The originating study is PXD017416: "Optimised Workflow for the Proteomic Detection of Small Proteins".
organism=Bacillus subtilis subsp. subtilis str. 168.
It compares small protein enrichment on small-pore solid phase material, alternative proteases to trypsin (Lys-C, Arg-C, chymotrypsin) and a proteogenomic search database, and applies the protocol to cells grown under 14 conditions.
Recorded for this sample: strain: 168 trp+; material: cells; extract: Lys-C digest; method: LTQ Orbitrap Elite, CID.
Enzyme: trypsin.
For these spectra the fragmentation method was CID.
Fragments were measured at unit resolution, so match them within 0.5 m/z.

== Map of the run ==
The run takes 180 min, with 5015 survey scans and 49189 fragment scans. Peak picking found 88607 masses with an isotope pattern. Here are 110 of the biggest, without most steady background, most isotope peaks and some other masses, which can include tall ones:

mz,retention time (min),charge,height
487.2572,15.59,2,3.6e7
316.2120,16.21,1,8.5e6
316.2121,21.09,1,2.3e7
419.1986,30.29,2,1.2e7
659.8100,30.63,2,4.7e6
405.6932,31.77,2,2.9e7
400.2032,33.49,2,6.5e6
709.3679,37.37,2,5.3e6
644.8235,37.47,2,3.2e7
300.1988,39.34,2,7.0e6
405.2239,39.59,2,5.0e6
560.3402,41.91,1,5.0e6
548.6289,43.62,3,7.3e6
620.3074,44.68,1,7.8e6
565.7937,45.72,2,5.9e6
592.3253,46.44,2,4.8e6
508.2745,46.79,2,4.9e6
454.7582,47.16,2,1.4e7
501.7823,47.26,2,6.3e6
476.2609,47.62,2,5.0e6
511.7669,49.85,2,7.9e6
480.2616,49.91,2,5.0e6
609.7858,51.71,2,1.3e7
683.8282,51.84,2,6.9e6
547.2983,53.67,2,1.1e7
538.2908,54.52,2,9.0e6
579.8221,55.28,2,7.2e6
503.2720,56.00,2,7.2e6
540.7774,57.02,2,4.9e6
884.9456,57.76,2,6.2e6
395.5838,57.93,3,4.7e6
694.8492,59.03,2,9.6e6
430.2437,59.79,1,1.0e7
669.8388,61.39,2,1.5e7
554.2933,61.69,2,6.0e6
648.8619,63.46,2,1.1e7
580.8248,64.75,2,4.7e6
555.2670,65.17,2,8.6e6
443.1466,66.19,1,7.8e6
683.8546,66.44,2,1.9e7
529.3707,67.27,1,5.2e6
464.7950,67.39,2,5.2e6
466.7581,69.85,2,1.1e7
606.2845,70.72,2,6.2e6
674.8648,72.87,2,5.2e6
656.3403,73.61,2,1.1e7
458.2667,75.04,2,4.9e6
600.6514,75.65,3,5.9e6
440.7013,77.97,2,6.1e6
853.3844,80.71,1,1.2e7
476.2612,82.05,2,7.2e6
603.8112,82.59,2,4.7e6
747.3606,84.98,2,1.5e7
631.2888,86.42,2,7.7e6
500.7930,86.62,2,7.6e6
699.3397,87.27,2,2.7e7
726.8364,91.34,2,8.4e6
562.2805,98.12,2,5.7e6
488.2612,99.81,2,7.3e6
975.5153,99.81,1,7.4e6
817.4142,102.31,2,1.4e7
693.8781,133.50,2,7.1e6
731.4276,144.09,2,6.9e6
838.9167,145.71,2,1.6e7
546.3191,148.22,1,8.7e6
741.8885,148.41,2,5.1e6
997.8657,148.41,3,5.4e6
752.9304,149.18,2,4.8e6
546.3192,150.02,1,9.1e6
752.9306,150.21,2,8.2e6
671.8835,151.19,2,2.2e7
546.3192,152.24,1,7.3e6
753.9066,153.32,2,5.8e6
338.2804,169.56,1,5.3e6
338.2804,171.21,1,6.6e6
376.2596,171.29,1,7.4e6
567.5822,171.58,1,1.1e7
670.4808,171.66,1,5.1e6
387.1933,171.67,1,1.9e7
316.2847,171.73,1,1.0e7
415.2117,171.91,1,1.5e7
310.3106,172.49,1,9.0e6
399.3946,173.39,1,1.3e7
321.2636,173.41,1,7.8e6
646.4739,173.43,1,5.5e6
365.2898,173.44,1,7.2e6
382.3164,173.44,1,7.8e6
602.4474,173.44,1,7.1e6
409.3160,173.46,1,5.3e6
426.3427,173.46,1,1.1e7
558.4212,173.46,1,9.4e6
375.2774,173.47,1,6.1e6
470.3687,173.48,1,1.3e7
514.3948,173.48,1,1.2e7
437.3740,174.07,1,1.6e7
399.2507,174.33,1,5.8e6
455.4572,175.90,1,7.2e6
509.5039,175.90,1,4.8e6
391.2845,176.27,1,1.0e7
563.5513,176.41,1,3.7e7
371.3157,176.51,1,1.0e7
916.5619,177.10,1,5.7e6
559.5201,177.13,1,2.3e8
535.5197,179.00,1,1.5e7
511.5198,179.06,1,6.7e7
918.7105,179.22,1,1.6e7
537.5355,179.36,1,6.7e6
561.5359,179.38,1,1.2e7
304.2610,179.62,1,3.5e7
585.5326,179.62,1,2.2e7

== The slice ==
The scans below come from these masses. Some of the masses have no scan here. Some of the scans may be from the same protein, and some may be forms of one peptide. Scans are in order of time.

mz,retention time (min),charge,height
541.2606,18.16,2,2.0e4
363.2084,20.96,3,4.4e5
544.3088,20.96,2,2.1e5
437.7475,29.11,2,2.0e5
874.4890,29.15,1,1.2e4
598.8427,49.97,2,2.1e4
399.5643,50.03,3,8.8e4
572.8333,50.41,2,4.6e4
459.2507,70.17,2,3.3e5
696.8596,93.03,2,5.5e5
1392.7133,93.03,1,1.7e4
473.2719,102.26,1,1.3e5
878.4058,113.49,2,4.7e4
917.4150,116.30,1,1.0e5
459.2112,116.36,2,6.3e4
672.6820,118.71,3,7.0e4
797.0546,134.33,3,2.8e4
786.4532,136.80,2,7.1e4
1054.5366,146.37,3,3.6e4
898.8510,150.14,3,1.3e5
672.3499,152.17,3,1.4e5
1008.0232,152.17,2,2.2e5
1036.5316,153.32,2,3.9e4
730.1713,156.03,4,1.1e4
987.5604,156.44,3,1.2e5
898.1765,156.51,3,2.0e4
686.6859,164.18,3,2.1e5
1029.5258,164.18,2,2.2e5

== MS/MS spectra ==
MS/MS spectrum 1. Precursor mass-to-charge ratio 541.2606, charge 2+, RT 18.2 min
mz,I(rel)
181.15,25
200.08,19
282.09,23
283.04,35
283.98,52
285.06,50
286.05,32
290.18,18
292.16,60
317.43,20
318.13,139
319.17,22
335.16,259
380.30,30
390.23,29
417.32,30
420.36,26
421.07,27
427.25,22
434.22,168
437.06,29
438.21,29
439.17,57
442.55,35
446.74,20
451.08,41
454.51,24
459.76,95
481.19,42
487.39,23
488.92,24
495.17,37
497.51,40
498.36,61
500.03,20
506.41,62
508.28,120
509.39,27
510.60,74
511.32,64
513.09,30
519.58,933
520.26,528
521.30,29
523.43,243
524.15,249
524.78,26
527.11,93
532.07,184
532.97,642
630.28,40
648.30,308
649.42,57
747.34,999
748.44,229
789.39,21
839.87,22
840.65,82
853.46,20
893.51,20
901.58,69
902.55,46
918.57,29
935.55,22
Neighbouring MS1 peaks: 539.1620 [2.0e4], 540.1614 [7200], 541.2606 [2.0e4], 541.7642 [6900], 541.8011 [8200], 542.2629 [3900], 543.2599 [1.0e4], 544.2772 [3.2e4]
Fragment assignments: 318.13 b2-NH3; 335.16 b2; 390.23 y3; 417.32 b3-NH3; 434.22 b3; 459.76 y7 2+; 532.07 precursor-H2O 2+; 630.28 y5-H2O; 648.30 y5; 649.42 y5 13C; 747.34 y6; 748.44 y6 13C; 789.39 b6-NH3; 935.55 b7
Proposed sequence: YK(+43.01)VEENEK [leaning, 75%]; alternatively (+43.01)-YKVEENEK [doubtful, 15%]
From: Phosphoglucosamine mutase (glmM, O34824)

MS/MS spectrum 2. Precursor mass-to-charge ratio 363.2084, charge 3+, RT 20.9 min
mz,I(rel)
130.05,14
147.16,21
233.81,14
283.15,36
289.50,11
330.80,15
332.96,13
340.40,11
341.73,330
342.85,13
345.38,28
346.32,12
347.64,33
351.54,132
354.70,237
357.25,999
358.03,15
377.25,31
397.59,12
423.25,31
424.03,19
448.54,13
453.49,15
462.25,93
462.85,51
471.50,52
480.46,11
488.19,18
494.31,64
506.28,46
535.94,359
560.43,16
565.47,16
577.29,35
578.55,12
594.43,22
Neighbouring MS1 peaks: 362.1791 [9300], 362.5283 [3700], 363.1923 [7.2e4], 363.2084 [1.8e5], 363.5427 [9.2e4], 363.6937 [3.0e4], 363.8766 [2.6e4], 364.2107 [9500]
Fragment assignments: 147.16 y1; 357.25 precursor-H2O 3+; 377.25 y3; 462.25 b8-H2O 2+; 494.31 b4-NH3; 506.28 y4; 577.29 y5
Proposed sequence: QLRIAETEK [confident, 99%]
From: 2,3-bisphosphoglycerate-independent phosphoglycerate mutase (gpmI, P39773)

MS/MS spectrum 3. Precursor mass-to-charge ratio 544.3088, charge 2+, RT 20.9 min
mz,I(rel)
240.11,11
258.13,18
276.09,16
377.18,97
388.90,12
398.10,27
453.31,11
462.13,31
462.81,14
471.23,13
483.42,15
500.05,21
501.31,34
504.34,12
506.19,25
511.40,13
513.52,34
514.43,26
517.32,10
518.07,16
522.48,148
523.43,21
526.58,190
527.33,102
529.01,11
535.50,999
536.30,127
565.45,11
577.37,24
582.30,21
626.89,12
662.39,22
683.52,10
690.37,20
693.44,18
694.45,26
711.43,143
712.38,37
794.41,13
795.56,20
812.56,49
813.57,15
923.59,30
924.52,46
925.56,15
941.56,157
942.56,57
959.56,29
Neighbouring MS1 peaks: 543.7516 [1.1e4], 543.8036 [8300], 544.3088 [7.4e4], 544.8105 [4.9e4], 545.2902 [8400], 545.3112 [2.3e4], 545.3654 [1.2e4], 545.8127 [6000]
Same neutral mass as scan 2, at another charge and at about the same time. The peaks in common include that scan's y3, y4 and y5.
Fragment assignments: 377.18 y3; 506.19 y4; 535.50 precursor-H2O 2+; 577.37 y5; 582.30 b5; 694.45 b6-NH3; 711.43 b6; 712.38 b6 13C; 812.56 b7; 813.57 b7 13C; 923.59 b8-H2O; 924.52 b8-NH3; 925.56 b8-NH3 13C; 941.56 b8; 959.56 y8
Proposed sequence: QLRIAETEK [confident, 99%]
From: 2,3-bisphosphoglycerate-independent phosphoglycerate mutase (gpmI, P39773)

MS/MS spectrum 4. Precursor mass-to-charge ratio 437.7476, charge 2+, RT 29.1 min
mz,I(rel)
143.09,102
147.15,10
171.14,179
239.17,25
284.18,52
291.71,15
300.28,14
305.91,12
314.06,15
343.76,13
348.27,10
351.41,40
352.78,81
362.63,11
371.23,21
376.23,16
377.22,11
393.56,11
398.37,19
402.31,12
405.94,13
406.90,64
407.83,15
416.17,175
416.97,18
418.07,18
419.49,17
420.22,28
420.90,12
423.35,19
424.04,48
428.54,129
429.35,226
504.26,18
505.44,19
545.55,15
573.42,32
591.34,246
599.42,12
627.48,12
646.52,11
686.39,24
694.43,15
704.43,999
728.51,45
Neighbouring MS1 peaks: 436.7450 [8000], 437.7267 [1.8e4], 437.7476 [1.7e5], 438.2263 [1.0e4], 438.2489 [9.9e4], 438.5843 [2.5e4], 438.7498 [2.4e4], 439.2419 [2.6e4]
Fragment assignments: 143.09 a2; 171.14 b2; 284.18 b3; 352.78 y6 2+; 371.23 b4; 428.54 precursor-H2O 2+; 573.42 y5-H2O; 591.34 y5; 686.39 y6-H2O; 704.43 y6; 728.51 b7
Proposed sequence: AVISEVEK [confident, 99%]
From: Phosphoglucosamine mutase (glmM, O34824)

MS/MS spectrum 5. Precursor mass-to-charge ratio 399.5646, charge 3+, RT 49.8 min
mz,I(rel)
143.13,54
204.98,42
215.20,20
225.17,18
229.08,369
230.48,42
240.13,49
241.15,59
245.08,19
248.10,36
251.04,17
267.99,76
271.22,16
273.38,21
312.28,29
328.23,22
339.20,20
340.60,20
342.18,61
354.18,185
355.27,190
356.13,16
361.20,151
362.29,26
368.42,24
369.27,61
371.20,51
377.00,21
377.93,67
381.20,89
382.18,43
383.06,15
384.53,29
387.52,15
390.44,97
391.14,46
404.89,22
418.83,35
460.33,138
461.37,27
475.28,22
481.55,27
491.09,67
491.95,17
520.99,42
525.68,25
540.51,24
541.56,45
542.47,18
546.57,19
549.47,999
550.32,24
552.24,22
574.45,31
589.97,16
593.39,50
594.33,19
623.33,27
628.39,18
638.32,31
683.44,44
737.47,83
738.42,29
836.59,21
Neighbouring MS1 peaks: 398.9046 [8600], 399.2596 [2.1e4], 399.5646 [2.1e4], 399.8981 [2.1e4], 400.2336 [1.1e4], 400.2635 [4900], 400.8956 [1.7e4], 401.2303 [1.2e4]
Fragment assignments: 248.10 y2; 312.28 y5 2+; 361.20 y3; 362.29 y3 13C; 418.83 b8 2+; 460.33 y4 or b4; 475.28 b9 2+; 520.99 y9 2+; 549.47 y10 2+; 574.45 b6; 623.33 y5; 737.47 y7 or b7; 836.59 b8
Proposed sequence: VGRFGGYVLTK [confident, 99%]
From: Phosphoglucosamine mutase (glmM, O34824)

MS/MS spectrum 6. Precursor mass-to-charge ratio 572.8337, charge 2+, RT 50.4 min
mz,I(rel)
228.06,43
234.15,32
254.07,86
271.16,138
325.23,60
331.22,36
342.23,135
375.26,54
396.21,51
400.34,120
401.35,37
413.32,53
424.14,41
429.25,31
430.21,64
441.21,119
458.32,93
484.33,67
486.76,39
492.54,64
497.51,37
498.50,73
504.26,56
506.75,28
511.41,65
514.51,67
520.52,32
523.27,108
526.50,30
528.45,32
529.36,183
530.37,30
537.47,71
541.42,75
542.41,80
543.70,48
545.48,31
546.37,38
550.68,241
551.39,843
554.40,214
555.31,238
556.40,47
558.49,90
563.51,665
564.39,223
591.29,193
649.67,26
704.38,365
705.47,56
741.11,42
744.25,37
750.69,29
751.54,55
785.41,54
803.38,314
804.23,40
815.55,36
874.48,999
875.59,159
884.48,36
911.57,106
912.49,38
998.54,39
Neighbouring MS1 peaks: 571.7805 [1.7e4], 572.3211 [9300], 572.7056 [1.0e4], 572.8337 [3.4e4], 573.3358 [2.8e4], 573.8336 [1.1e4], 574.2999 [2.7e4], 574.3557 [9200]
Relative to scan 4, the neutral mass is about 270.17 Da heavier. Shared peaks include that scan's y5 and y6. Shifted by that mass: that scan's b2 to 441.21 (b4 here), b3 to 554.40 (b5 here), b7 to 998.54 (b9 here).
Fragment assignments: 254.07 b2-NH3; 271.16 b2; 325.23 b3-NH3; 342.23 b3; 375.26 y3; 413.32 a4; 441.21 b4; 504.26 y4; 523.27 y9 2+; 554.40 b5; 563.51 precursor-H2O 2+; 591.29 y5; 704.38 y6; 705.47 y6 13C; 785.41 y7-H2O; 803.38 y7; 804.23 y7 13C; 874.48 y8; 875.59 y8 13C; 998.54 b9
Proposed sequence: VK(+43.01)AVISEVEK [fairly confident, 85%]; alternatively other [doubtful, 15%]
From: Phosphoglucosamine mutase (glmM, O34824)

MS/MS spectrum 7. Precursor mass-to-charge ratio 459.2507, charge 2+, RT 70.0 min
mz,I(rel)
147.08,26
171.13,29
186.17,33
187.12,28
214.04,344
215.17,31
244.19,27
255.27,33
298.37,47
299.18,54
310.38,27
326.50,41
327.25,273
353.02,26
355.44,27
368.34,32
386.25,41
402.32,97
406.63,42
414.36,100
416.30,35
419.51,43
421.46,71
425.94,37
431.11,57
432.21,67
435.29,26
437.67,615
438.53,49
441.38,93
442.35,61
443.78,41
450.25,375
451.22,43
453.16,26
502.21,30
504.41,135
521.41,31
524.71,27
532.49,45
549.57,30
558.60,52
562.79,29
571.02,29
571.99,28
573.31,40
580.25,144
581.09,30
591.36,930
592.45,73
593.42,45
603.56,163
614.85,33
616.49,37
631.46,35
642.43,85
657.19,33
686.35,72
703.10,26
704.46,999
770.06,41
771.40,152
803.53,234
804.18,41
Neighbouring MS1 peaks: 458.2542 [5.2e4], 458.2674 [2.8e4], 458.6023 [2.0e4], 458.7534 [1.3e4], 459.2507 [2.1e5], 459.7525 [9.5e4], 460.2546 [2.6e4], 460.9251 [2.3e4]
Compared with scan 4, the neutral mass is about 43.01 Da heavier. Recurring here: that scan's y5 and y6. Shifted by that mass: scan 4's b2 to 214.04, b3 to 327.25, b4 to 414.36, b7 to 771.40.
Fragment assignments: 186.17 a2; 214.04 b2; 327.25 b3; 402.32 y7 2+; 414.36 b4; 450.25 precursor-H2O 2+; 504.41 y4; 573.31 y5-H2O; 591.36 y5; 592.45 y5 13C; 642.43 b6; 704.46 y6; 771.40 b7; 803.53 y7
Proposed sequence: (+43.01)-AVISEVEK [fairly confident, 85%]; alternatively other [doubtful, 15%]
From: Phosphoglucosamine mutase (glmM, O34824)

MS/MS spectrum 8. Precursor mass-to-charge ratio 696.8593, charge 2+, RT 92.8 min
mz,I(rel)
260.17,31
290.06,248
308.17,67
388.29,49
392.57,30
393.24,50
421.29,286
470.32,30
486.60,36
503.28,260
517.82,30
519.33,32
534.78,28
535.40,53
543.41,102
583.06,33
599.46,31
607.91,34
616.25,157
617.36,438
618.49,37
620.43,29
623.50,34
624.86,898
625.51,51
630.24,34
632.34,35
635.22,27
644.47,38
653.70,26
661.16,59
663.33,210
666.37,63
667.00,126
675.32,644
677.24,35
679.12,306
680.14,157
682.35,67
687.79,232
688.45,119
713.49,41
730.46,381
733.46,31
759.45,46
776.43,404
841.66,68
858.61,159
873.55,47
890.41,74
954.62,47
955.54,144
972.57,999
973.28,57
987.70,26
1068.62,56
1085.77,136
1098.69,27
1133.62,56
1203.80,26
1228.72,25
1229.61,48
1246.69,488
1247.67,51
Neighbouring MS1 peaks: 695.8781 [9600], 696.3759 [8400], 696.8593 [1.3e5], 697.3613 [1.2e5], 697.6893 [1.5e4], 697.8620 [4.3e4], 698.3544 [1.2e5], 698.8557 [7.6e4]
Fragment assignments: 260.17 y2; 290.06 b2-H2O; 308.17 b2; 388.29 y3; 393.24 a3; 421.29 b3; 503.28 y4; 535.40 b4; 543.41 y9 2+; 617.36 y5; 618.49 y5 13C; 624.86 y10 2+; 663.33 b5; 687.79 precursor-H2O 2+; 713.49 y6-NH3; 730.46 y6; 759.45 b6-NH3; 776.43 b6; 858.61 y7; 873.55 b7-NH3; 890.41 b7; 954.62 y8-H2O; 955.54 y8-NH3; 972.57 y8; 1068.62 y9-NH3; 1085.77 y9; 1133.62 b9; 1228.72 b10-H2O; 1229.61 b10-NH3; 1246.69 b10; 1247.67 b10 13C
Proposed sequence: (+43.01)-TYINQLNDQIK [fairly confident, 90%]
From: 2,3-bisphosphoglycerate-independent phosphoglycerate mutase (gpmI, P39773)

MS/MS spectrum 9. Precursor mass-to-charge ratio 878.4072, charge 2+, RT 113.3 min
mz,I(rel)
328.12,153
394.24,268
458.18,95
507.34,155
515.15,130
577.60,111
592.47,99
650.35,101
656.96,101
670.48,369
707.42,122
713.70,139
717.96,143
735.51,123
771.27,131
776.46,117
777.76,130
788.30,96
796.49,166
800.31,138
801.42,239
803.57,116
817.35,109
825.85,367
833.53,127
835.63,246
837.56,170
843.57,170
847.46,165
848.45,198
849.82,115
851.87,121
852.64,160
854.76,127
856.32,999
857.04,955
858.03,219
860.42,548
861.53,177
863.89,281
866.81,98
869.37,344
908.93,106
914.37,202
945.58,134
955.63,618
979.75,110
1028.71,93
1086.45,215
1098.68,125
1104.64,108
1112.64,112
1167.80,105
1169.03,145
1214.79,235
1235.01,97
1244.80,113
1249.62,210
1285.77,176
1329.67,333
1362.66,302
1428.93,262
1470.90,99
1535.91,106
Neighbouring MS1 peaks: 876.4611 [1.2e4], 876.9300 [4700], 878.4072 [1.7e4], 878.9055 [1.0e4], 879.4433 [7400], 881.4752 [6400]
Fragment assignments: 328.12 b3; 394.24 y3; 507.34 y4; 670.48 y5; 801.42 y6; 869.37 precursor-H2O 2+; 914.37 y7; 955.63 b9; 1086.45 b10; 1214.79 y10; 1249.62 b11; 1329.67 y11; 1362.66 b12; 1428.93 y12
Proposed sequence: (+43.01)-GNIVDGDQIMYIC(+57.02)SK [fairly confident, 85%]; alternatively other [doubtful, 15%]
From: Phosphoglucosamine mutase (glmM, O34824)

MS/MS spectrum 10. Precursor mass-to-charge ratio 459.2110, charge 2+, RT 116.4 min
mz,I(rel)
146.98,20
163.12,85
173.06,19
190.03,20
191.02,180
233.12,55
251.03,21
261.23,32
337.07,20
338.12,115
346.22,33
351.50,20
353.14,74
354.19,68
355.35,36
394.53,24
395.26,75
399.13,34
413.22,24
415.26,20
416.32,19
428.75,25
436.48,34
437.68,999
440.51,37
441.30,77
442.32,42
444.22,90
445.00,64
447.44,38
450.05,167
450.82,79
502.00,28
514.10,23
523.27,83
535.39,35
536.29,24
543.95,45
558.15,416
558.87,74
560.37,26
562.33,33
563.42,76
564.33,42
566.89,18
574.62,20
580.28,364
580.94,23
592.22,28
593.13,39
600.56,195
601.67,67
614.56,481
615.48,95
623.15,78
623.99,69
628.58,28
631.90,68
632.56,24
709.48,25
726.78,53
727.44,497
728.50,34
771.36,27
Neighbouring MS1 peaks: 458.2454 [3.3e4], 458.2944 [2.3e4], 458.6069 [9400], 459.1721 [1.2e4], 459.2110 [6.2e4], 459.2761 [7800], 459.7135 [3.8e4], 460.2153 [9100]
Fragment assignments: 163.12 a1; 191.02 b1; 338.12 b2; 395.26 b3; 450.05 precursor-H2O 2+; 523.27 y5; 562.33 y6-H2O; 580.28 y6; 727.44 y7; 728.50 y7 13C; 771.36 b7
Proposed sequence: (+43.01)-FFGGDGFK [fairly confident, 85%]; alternatively other [doubtful, 15%]
From: Phosphoglucosamine mutase (glmM, O34824)

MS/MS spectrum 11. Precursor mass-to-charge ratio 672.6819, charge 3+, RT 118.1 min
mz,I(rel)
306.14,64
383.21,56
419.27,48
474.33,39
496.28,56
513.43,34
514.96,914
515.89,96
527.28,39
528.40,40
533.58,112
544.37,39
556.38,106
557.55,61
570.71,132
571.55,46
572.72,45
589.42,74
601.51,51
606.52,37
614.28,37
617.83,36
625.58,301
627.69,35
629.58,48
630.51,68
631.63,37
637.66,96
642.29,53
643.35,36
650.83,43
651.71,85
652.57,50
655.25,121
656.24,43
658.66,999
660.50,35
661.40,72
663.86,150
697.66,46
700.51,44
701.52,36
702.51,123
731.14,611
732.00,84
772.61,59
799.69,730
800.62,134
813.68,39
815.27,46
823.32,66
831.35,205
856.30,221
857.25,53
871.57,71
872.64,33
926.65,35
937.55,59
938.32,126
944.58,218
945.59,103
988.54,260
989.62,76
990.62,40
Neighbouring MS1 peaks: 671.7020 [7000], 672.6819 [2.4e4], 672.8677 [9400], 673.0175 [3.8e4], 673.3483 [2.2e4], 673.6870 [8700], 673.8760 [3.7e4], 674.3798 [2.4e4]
Fragment assignments: 306.14 b2; 419.27 b3; 514.96 y10 2+; 533.58 y15 3+; 544.37 y5; 556.38 b4; 625.58 y17 3+; 658.66 b11 2+; 700.51 y7; 702.51 y13 2+; 731.14 y14 2+; 799.69 y15 2+; 856.30 y16 2+; 937.55 y17 2+; 988.54 b8; 989.62 b8 13C
Proposed sequence: (+43.01)-VYIHGFLDGRDVGPQTAK [fairly confident, 90%]
From: 2,3-bisphosphoglycerate-independent phosphoglycerate mutase (gpmI, P39773)

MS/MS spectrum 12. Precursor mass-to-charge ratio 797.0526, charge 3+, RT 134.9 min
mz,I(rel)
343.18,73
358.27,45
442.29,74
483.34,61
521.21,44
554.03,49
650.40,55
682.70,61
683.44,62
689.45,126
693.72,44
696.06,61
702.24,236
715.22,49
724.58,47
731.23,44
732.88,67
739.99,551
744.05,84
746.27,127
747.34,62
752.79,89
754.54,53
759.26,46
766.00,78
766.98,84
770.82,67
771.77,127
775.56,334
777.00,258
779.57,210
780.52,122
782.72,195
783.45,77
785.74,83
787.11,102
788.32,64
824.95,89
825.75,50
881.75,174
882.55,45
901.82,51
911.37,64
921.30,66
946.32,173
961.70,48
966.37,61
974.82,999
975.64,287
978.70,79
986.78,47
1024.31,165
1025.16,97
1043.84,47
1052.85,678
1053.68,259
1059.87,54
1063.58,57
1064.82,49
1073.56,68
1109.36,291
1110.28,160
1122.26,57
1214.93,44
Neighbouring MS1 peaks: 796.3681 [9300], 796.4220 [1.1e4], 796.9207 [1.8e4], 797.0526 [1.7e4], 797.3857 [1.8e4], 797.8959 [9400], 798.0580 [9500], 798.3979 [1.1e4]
Fragment assignments: 343.18 b3; 442.29 b4; 689.45 y11 2+; 702.24 y19 3+; 739.99 y20 3+; 746.27 y12 2+; 824.95 y14 2+; 881.75 y15 2+; 946.32 y16 2+; 974.82 y17 2+; 1024.31 y18 2+; 1052.85 y19 2+; 1109.36 y20 2+; 1122.26 b20 2+
Proposed sequence: (+43.01)-EIGVGEIASISGRYYSMDRDK [fairly confident, 85%]; alternatively other [doubtful, 15%]
From: 2,3-bisphosphoglycerate-independent phosphoglycerate mutase (gpmI, P39773)

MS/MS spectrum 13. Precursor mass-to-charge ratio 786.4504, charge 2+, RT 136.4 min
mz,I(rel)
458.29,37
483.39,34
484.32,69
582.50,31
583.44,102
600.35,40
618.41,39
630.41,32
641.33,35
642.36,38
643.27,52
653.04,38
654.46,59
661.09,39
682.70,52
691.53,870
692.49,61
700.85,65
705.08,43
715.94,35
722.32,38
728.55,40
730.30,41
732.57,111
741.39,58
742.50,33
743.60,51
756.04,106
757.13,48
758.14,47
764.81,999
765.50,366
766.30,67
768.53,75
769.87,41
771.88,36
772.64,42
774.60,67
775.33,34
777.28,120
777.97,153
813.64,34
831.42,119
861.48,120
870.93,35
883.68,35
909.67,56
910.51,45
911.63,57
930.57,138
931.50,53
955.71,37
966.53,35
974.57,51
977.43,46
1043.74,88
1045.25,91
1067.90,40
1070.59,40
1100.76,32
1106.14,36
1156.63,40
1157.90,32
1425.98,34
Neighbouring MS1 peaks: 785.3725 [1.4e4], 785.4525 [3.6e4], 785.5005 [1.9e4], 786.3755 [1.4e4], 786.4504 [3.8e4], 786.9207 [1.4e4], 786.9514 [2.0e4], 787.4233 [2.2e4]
Fragment assignments: 600.35 y5-H2O; 618.41 y5; 642.36 b5; 691.53 y12 2+; 741.39 b6; 742.50 b6 13C; 777.28 precursor-H2O 2+; 831.42 y7; 930.57 y8; 931.50 y8 13C; 1043.74 y9; 1156.63 y10; 1425.98 b12
Proposed sequence: (+43.01)-FPQLLVNVRVTDK [fairly confident, 85%]; alternatively other [doubtful, 15%]
From: Phosphoglucosamine mutase (glmM, O34824)

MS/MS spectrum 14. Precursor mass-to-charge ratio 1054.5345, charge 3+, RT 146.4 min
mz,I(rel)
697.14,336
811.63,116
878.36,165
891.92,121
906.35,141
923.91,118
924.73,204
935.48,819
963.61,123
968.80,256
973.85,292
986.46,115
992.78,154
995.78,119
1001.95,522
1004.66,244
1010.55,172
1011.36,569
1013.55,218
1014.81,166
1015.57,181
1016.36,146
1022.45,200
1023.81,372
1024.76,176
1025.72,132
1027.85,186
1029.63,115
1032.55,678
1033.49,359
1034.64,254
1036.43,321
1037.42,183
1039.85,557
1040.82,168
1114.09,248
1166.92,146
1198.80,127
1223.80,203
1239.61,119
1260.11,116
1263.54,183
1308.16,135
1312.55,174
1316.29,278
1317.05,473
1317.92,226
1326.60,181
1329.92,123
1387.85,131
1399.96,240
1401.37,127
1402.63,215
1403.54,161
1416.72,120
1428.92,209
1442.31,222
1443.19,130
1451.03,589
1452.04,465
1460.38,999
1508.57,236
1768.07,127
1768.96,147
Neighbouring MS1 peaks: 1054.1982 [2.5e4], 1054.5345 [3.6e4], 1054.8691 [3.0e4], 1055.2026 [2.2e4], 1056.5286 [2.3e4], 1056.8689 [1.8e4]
Fragment assignments: none made
Proposed sequence: unassigned

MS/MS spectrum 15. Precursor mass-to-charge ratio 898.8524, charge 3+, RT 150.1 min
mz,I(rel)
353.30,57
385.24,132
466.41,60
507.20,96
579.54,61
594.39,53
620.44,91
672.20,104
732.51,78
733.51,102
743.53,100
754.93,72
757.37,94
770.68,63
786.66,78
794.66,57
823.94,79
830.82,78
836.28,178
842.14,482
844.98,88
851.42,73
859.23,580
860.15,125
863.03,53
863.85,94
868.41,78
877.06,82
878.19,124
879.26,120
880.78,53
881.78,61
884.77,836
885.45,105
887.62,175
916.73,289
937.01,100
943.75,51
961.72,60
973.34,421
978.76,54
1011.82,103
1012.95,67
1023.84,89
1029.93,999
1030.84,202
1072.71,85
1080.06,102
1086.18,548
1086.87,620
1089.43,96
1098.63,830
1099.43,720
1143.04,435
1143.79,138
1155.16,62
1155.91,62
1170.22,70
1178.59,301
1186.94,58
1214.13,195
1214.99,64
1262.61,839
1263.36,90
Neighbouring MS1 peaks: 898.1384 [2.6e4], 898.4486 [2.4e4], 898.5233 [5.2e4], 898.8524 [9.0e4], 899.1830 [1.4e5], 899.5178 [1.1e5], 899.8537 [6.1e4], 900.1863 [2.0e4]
Fragment assignments: 385.24 y4-NH3; 507.20 b5-NH3; 620.44 b12 2+ or b6-NH3; 672.20 y13 2+; 732.51 b7-H2O; 733.51 b7-NH3; 743.53 y8; 754.93 b14 2+; 757.37 y15 2+; 842.14 y25 3+; 859.23 y17 2+; 916.73 y18 2+; 943.75 y10; 973.34 y19 2+; 978.76 b9; 1029.93 y20 2+; 1072.71 y11; 1086.18 y21 2+; 1143.04 y22 2+; 1178.59 y23 2+; 1214.13 y24 2+; 1262.61 y25 2+
Proposed sequence: K(+43.01)PAALIILDGFGLRNETVGNAVALAK [leaning, 65%]; alternatively (+43.01)-KPAALIILDGFGLRNETVGNAVALAK [doubtful, 20%]
From: 2,3-bisphosphoglycerate-independent phosphoglycerate mutase (gpmI, P39773)

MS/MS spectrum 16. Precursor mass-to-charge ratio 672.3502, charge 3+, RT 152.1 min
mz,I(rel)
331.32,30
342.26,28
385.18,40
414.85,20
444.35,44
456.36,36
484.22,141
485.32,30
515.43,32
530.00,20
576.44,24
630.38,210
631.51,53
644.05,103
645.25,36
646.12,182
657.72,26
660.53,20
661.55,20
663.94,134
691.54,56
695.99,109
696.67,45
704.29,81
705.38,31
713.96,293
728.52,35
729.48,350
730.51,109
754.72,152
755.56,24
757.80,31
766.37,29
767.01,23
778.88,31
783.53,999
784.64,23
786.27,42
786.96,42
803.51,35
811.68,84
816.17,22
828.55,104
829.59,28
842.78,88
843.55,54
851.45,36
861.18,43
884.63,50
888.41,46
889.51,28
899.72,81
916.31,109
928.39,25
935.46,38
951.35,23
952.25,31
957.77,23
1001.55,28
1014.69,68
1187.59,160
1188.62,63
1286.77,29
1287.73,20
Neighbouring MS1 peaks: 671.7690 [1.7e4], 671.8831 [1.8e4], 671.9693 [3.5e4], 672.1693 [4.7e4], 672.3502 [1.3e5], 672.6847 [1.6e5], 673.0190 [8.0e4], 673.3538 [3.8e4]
Fragment assignments: 331.32 y3; 385.18 b4; 414.85 y8 2+; 444.35 y4; 456.36 a5; 484.22 b5; 485.32 b5 13C; 515.43 y5; 630.38 y6; 631.51 y6 13C; 644.05 b12 2+; 728.52 b7; 729.48 y7; 730.51 y7 13C; 766.37 y14 2+; 816.17 y15 2+; 828.55 y8; 829.59 y8 13C; 851.45 y16 2+; 888.41 b8; 889.51 b8 13C; 899.72 b17 2+; 916.31 y17 2+; 1001.55 b9; 1014.69 y10; 1187.59 b11; 1188.62 b11 13C; 1286.77 b12
Proposed sequence: AIEAVDEC(+57.02)LGEVVDAILAK [confident, 99%]
From: 2,3-bisphosphoglycerate-independent phosphoglycerate mutase (gpmI, P39773)

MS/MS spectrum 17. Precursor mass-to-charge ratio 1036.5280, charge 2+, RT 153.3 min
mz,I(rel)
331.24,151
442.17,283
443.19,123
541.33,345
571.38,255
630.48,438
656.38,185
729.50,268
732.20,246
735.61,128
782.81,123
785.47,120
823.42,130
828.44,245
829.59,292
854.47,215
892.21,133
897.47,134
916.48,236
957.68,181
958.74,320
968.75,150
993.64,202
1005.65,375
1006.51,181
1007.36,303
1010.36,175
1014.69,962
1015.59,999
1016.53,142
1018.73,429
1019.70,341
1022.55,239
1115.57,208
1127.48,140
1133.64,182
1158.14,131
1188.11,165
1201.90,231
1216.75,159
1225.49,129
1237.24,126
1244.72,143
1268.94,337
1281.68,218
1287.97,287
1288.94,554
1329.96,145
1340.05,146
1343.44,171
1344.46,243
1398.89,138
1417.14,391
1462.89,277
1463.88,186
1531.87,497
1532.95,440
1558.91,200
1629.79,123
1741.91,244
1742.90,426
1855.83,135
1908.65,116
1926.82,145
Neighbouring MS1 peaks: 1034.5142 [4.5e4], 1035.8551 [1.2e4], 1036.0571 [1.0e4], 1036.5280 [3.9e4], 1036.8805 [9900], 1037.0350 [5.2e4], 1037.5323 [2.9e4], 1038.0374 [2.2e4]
Against scan 16, the neutral mass is about 57.01 Da heavier. The peaks in common include that scan's y3, y6, y7 and y10. Shifted by that mass: that scan's b4 to 442.17, b5 to 541.33, b7 to 785.47, b11 to 1244.72.
Fragment assignments: 331.24 y3; 442.17 b4; 541.33 b5; 630.48 y6; 656.38 b6; 729.50 y7; 785.47 b7; 957.68 y9; 1014.69 y10; 1115.57 b10; 1244.72 b11; 1398.89 y13-H2O; 1531.87 y14; 1532.95 y14 13C; 1741.91 b16
Proposed sequence: (+57.02)-AIEAVDEC(+57.02)LGEVVDAILAK [leaning, 70%]; alternatively other [doubtful, 30%]
From: 2,3-bisphosphoglycerate-independent phosphoglycerate mutase (gpmI, P39773), if the peptide is right

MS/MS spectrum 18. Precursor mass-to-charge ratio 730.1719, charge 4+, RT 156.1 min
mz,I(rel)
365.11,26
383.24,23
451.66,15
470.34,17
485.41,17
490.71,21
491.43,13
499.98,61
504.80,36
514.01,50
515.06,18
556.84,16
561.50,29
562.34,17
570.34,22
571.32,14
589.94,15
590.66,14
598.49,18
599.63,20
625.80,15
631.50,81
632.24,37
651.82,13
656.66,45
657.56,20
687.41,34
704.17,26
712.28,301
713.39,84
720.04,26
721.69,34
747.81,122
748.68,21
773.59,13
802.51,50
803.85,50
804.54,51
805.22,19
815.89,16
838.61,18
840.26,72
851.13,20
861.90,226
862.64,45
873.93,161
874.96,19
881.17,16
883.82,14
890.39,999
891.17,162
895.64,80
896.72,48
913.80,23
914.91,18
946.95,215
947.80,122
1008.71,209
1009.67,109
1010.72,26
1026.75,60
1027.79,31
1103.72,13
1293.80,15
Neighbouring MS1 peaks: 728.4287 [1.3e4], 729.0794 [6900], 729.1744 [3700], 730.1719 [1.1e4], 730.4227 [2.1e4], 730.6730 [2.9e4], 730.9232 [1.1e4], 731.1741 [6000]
Fragment assignments: 383.24 b4-H2O; 499.98 y9 2+; 570.34 b11 2+; 631.50 y18 3+; 747.81 y14 2+; 803.85 y15 2+; 861.90 y16 2+; 873.93 y25 3+; 890.39 y17 2+; 946.95 y18 2+; 1008.71 b10-H2O or b20-H2O 2+; 1026.75 b10; 1027.79 b10 13C
Proposed sequence: EGITLREGGILGDLAPTLLDLLGVEKPK [fairly confident, 90%]
From: 2,3-bisphosphoglycerate-independent phosphoglycerate mutase (gpmI, P39773)

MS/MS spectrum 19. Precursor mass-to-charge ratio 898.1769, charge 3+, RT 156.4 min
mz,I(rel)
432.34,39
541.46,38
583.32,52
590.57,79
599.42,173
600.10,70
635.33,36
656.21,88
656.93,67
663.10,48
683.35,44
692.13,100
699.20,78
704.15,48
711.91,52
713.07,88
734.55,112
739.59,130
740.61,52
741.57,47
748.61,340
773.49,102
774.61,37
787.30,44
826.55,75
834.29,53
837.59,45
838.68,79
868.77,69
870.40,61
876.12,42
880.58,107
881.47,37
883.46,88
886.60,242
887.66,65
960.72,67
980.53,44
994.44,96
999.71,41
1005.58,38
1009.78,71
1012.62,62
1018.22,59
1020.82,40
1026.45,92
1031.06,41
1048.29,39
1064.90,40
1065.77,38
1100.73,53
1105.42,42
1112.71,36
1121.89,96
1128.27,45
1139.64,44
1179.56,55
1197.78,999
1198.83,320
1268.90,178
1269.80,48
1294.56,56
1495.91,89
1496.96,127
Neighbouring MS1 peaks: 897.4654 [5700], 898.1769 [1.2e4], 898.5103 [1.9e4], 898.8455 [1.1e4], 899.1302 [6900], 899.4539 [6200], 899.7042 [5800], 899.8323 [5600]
Fragment assignments: 432.34 y4; 656.21 b13 2+; 713.07 b14 2+; 739.59 b15-H2O 2+; 748.61 b15 2+; 773.49 y7; 774.61 y7 13C; 834.29 y16 2+; 886.60 y8; 887.66 y8 13C; 960.72 b19 2+; 999.71 y9; 1018.22 b20 2+; 1100.73 y10; 1139.64 b11; 1197.78 y11; 1198.83 y11 13C; 1268.90 y12; 1269.80 y12 13C; 1495.91 b15; 1496.96 y14
Proposed sequence: EGITLREGGILGDLAPTLLDLLGVEK [fairly confident, 90%]
From: 2,3-bisphosphoglycerate-independent phosphoglycerate mutase (gpmI, P39773)

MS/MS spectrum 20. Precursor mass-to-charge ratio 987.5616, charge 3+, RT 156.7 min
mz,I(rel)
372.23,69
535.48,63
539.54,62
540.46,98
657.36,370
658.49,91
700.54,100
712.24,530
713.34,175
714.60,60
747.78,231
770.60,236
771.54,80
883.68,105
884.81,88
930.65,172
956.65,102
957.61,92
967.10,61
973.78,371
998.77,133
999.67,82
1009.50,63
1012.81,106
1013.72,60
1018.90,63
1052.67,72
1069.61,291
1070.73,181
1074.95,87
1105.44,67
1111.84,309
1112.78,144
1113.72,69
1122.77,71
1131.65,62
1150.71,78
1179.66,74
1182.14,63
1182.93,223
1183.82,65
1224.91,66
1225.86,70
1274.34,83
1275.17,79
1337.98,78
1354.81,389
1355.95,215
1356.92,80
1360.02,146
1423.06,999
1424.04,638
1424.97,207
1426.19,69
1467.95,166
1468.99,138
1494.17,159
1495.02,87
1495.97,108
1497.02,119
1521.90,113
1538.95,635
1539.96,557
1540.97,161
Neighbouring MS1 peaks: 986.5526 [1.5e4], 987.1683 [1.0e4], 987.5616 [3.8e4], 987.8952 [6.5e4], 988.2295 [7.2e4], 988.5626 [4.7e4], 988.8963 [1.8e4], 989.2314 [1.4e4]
Fragment assignments: 535.48 b10 2+; 539.54 b5-H2O; 657.36 y6; 658.49 y6 13C; 712.24 y13 2+; 747.78 y14 2+; 770.60 y7; 771.54 y7 13C; 883.68 y8; 930.65 y27 3+; 956.65 b9; 998.77 y9; 999.67 y9 13C; 1052.67 b10-NH3; 1069.61 b10; 1070.73 b10 13C; 1111.84 y10; 1112.78 y10 13C; 1182.93 b11; 1183.82 b11 13C; 1224.91 y11; 1354.81 b13; 1355.95 b13 13C; 1423.06 y13; 1424.04 y13 13C; 1467.95 b14; 1468.99 b14 13C; 1494.17 y14; 1495.02 y14 13C; 1521.90 b15-NH3; 1538.95 b15; 1539.96 b15 13C
Proposed sequence: (+43.01)-EGITLREGGILGDLAPTLLDLLGVEKPK [leaning, 65%]; alternatively other [doubtful, 35%]
From: 2,3-bisphosphoglycerate-independent phosphoglycerate mutase (gpmI, P39773), if the peptide is right

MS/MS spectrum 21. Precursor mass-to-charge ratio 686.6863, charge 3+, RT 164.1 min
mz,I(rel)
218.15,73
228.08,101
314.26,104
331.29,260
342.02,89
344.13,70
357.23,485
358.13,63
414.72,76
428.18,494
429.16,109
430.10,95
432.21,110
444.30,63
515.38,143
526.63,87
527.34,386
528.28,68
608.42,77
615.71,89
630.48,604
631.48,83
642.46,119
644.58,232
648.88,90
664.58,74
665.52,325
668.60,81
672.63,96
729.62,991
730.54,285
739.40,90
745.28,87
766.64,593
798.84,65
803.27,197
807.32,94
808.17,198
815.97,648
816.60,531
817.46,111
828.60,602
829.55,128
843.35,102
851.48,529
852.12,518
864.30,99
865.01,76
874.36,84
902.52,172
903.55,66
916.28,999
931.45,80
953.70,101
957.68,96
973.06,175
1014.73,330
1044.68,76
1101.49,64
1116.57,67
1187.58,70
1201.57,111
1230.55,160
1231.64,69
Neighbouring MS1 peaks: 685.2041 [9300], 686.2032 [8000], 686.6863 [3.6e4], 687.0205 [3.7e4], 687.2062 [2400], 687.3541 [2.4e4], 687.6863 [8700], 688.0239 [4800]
Against scan 16, this peptide measures about 43.01 Da heavier. The peaks in common include that scan's y7, y8, y8 2+, y10, y14 2+, y15 2+, y16 2+ and y17 2+. Shifted by that mass: scan 16's b4 to 428.18, b5 to 527.34, b8 to 931.45, b9 to 1044.68, b11 to 1230.55.
Fragment assignments: 218.15 y2; 228.08 b2; 314.26 y3-NH3; 331.29 y3; 357.23 b3; 358.13 b3 13C; 414.72 y8 2+; 428.18 b4; 429.16 b4 13C; 444.30 y4; 515.38 y5; 527.34 b5; 528.28 b5 13C; 615.71 b11 2+; 630.48 y6; 631.48 y6 13C; 642.46 b6; 644.58 y12 2+; 665.52 b12 2+; 729.62 y7; 730.54 y7 13C; 766.64 y14 2+; 798.84 b15-H2O 2+; 808.17 b15 2+; 815.97 y15 2+; 828.60 y8; 829.55 y8 13C; 851.48 y16 2+; 916.28 y17 2+; 931.45 b8; 957.68 y9; 1014.73 y10; 1044.68 b9; 1101.49 b10; 1230.55 b11; 1231.64 b11 13C
Proposed sequence: (+43.01)-AIEAVDEC(+57.02)LGEVVDAILAK [fairly confident, 90%]
From: 2,3-bisphosphoglycerate-independent phosphoglycerate mutase (gpmI, P39773)

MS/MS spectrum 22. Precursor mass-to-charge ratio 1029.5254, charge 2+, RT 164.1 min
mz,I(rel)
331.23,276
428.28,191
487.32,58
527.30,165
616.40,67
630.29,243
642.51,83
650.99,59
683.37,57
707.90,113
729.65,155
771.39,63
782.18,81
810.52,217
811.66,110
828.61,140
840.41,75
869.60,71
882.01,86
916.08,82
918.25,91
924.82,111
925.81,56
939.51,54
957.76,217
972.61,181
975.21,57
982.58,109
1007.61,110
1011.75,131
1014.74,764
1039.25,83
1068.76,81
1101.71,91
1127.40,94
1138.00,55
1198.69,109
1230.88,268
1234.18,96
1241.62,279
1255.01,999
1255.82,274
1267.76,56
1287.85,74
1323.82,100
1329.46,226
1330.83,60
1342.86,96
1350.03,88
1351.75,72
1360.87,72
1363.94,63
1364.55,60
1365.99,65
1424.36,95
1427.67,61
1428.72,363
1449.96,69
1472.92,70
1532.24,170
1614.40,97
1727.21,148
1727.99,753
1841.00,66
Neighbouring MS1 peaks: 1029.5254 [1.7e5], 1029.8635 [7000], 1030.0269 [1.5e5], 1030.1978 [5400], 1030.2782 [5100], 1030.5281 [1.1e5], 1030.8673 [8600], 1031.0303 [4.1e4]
The same neutral mass as scan 21, at another charge and at about the same time. The peaks in common include scan 21's b10, y3, y6, y7, y8, y9, y10 and y17 2+.
Fragment assignments: 331.23 y3; 428.28 b4; 527.30 b5; 630.29 y6; 642.51 b6; 729.65 y7; 771.39 b7; 810.52 y8-H2O; 811.66 y8-H2O 13C; 828.61 y8; 916.08 y17 2+; 939.51 y9-H2O; 957.76 y9; 972.61 y18 2+; 1014.74 y10; 1101.71 b10; 1287.85 y12; 1329.46 b12; 1428.72 b13; 1727.99 b16; 1841.00 b17
Proposed sequence: (+43.01)-AIEAVDEC(+57.02)LGEVVDAILAK [fairly confident, 90%]
From: 2,3-bisphosphoglycerate-independent phosphoglycerate mutase (gpmI, P39773)

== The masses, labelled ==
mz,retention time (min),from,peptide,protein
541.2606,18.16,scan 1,YK(+43.01)VEENEK (site uncertain),glmM
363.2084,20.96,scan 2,QLRIAETEK,gpmI
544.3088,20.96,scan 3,QLRIAETEK,gpmI
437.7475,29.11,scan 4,AVISEVEK,glmM
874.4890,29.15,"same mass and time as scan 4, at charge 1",AVISEVEK,glmM
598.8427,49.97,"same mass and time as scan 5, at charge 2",VGRFGGYVLTK,glmM
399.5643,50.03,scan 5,VGRFGGYVLTK,glmM
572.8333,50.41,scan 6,VK(+43.01)AVISEVEK,glmM
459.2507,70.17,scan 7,(+43.01)-AVISEVEK,glmM
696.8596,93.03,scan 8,(+43.01)-TYINQLNDQIK,gpmI
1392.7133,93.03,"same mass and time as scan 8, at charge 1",(+43.01)-TYINQLNDQIK,gpmI
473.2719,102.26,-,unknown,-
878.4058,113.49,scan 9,(+43.01)-GNIVDGDQIMYIC(+57.02)SK,glmM
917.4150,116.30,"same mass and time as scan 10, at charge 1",(+43.01)-FFGGDGFK,glmM
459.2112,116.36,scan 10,(+43.01)-FFGGDGFK,glmM
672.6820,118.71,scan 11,(+43.01)-VYIHGFLDGRDVGPQTAK,gpmI
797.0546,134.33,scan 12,(+43.01)-EIGVGEIASISGRYYSMDRDK,gpmI
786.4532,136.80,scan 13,(+43.01)-FPQLLVNVRVTDK,glmM
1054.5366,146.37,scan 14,unknown,-
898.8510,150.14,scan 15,K(+43.01)PAALIILDGFGLRNETVGNAVALAK (site uncertain),gpmI
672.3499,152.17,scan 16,AIEAVDEC(+57.02)LGEVVDAILAK,gpmI
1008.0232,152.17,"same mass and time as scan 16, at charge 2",AIEAVDEC(+57.02)LGEVVDAILAK,gpmI
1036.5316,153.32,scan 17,(+57.02)-AIEAVDEC(+57.02)LGEVVDAILAK (uncertain),"gpmI, if the peptide is right"
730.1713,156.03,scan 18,EGITLREGGILGDLAPTLLDLLGVEKPK,gpmI
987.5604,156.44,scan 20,(+43.01)-EGITLREGGILGDLAPTLLDLLGVEKPK (uncertain),"gpmI, if the peptide is right"
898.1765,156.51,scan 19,EGITLREGGILGDLAPTLLDLLGVEK,gpmI
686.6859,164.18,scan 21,(+43.01)-AIEAVDEC(+57.02)LGEVVDAILAK,gpmI
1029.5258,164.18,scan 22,(+43.01)-AIEAVDEC(+57.02)LGEVVDAILAK,gpmI

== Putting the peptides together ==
- Scans 1, 4, 5, 6, 7, 9, 10 and 13: 7 peptides of Phosphoglucosamine mutase (glmM, O34824). These scans cover residues 26-36, 111-118, 253-267 and 369-399 of its 448 residues.
- Scans 2, 3, 8, 11, 12, 15, 16, 18, 19, 21 and 22: 8 peptides of 2,3-bisphosphoglycerate-independent phosphoglycerate mutase (gpmI, P39773). These scans cover residues 4-29, 144-193, 328-336, 417-435 and 474-501 of its 511 residues. Scans 17 and 20 may belong here too.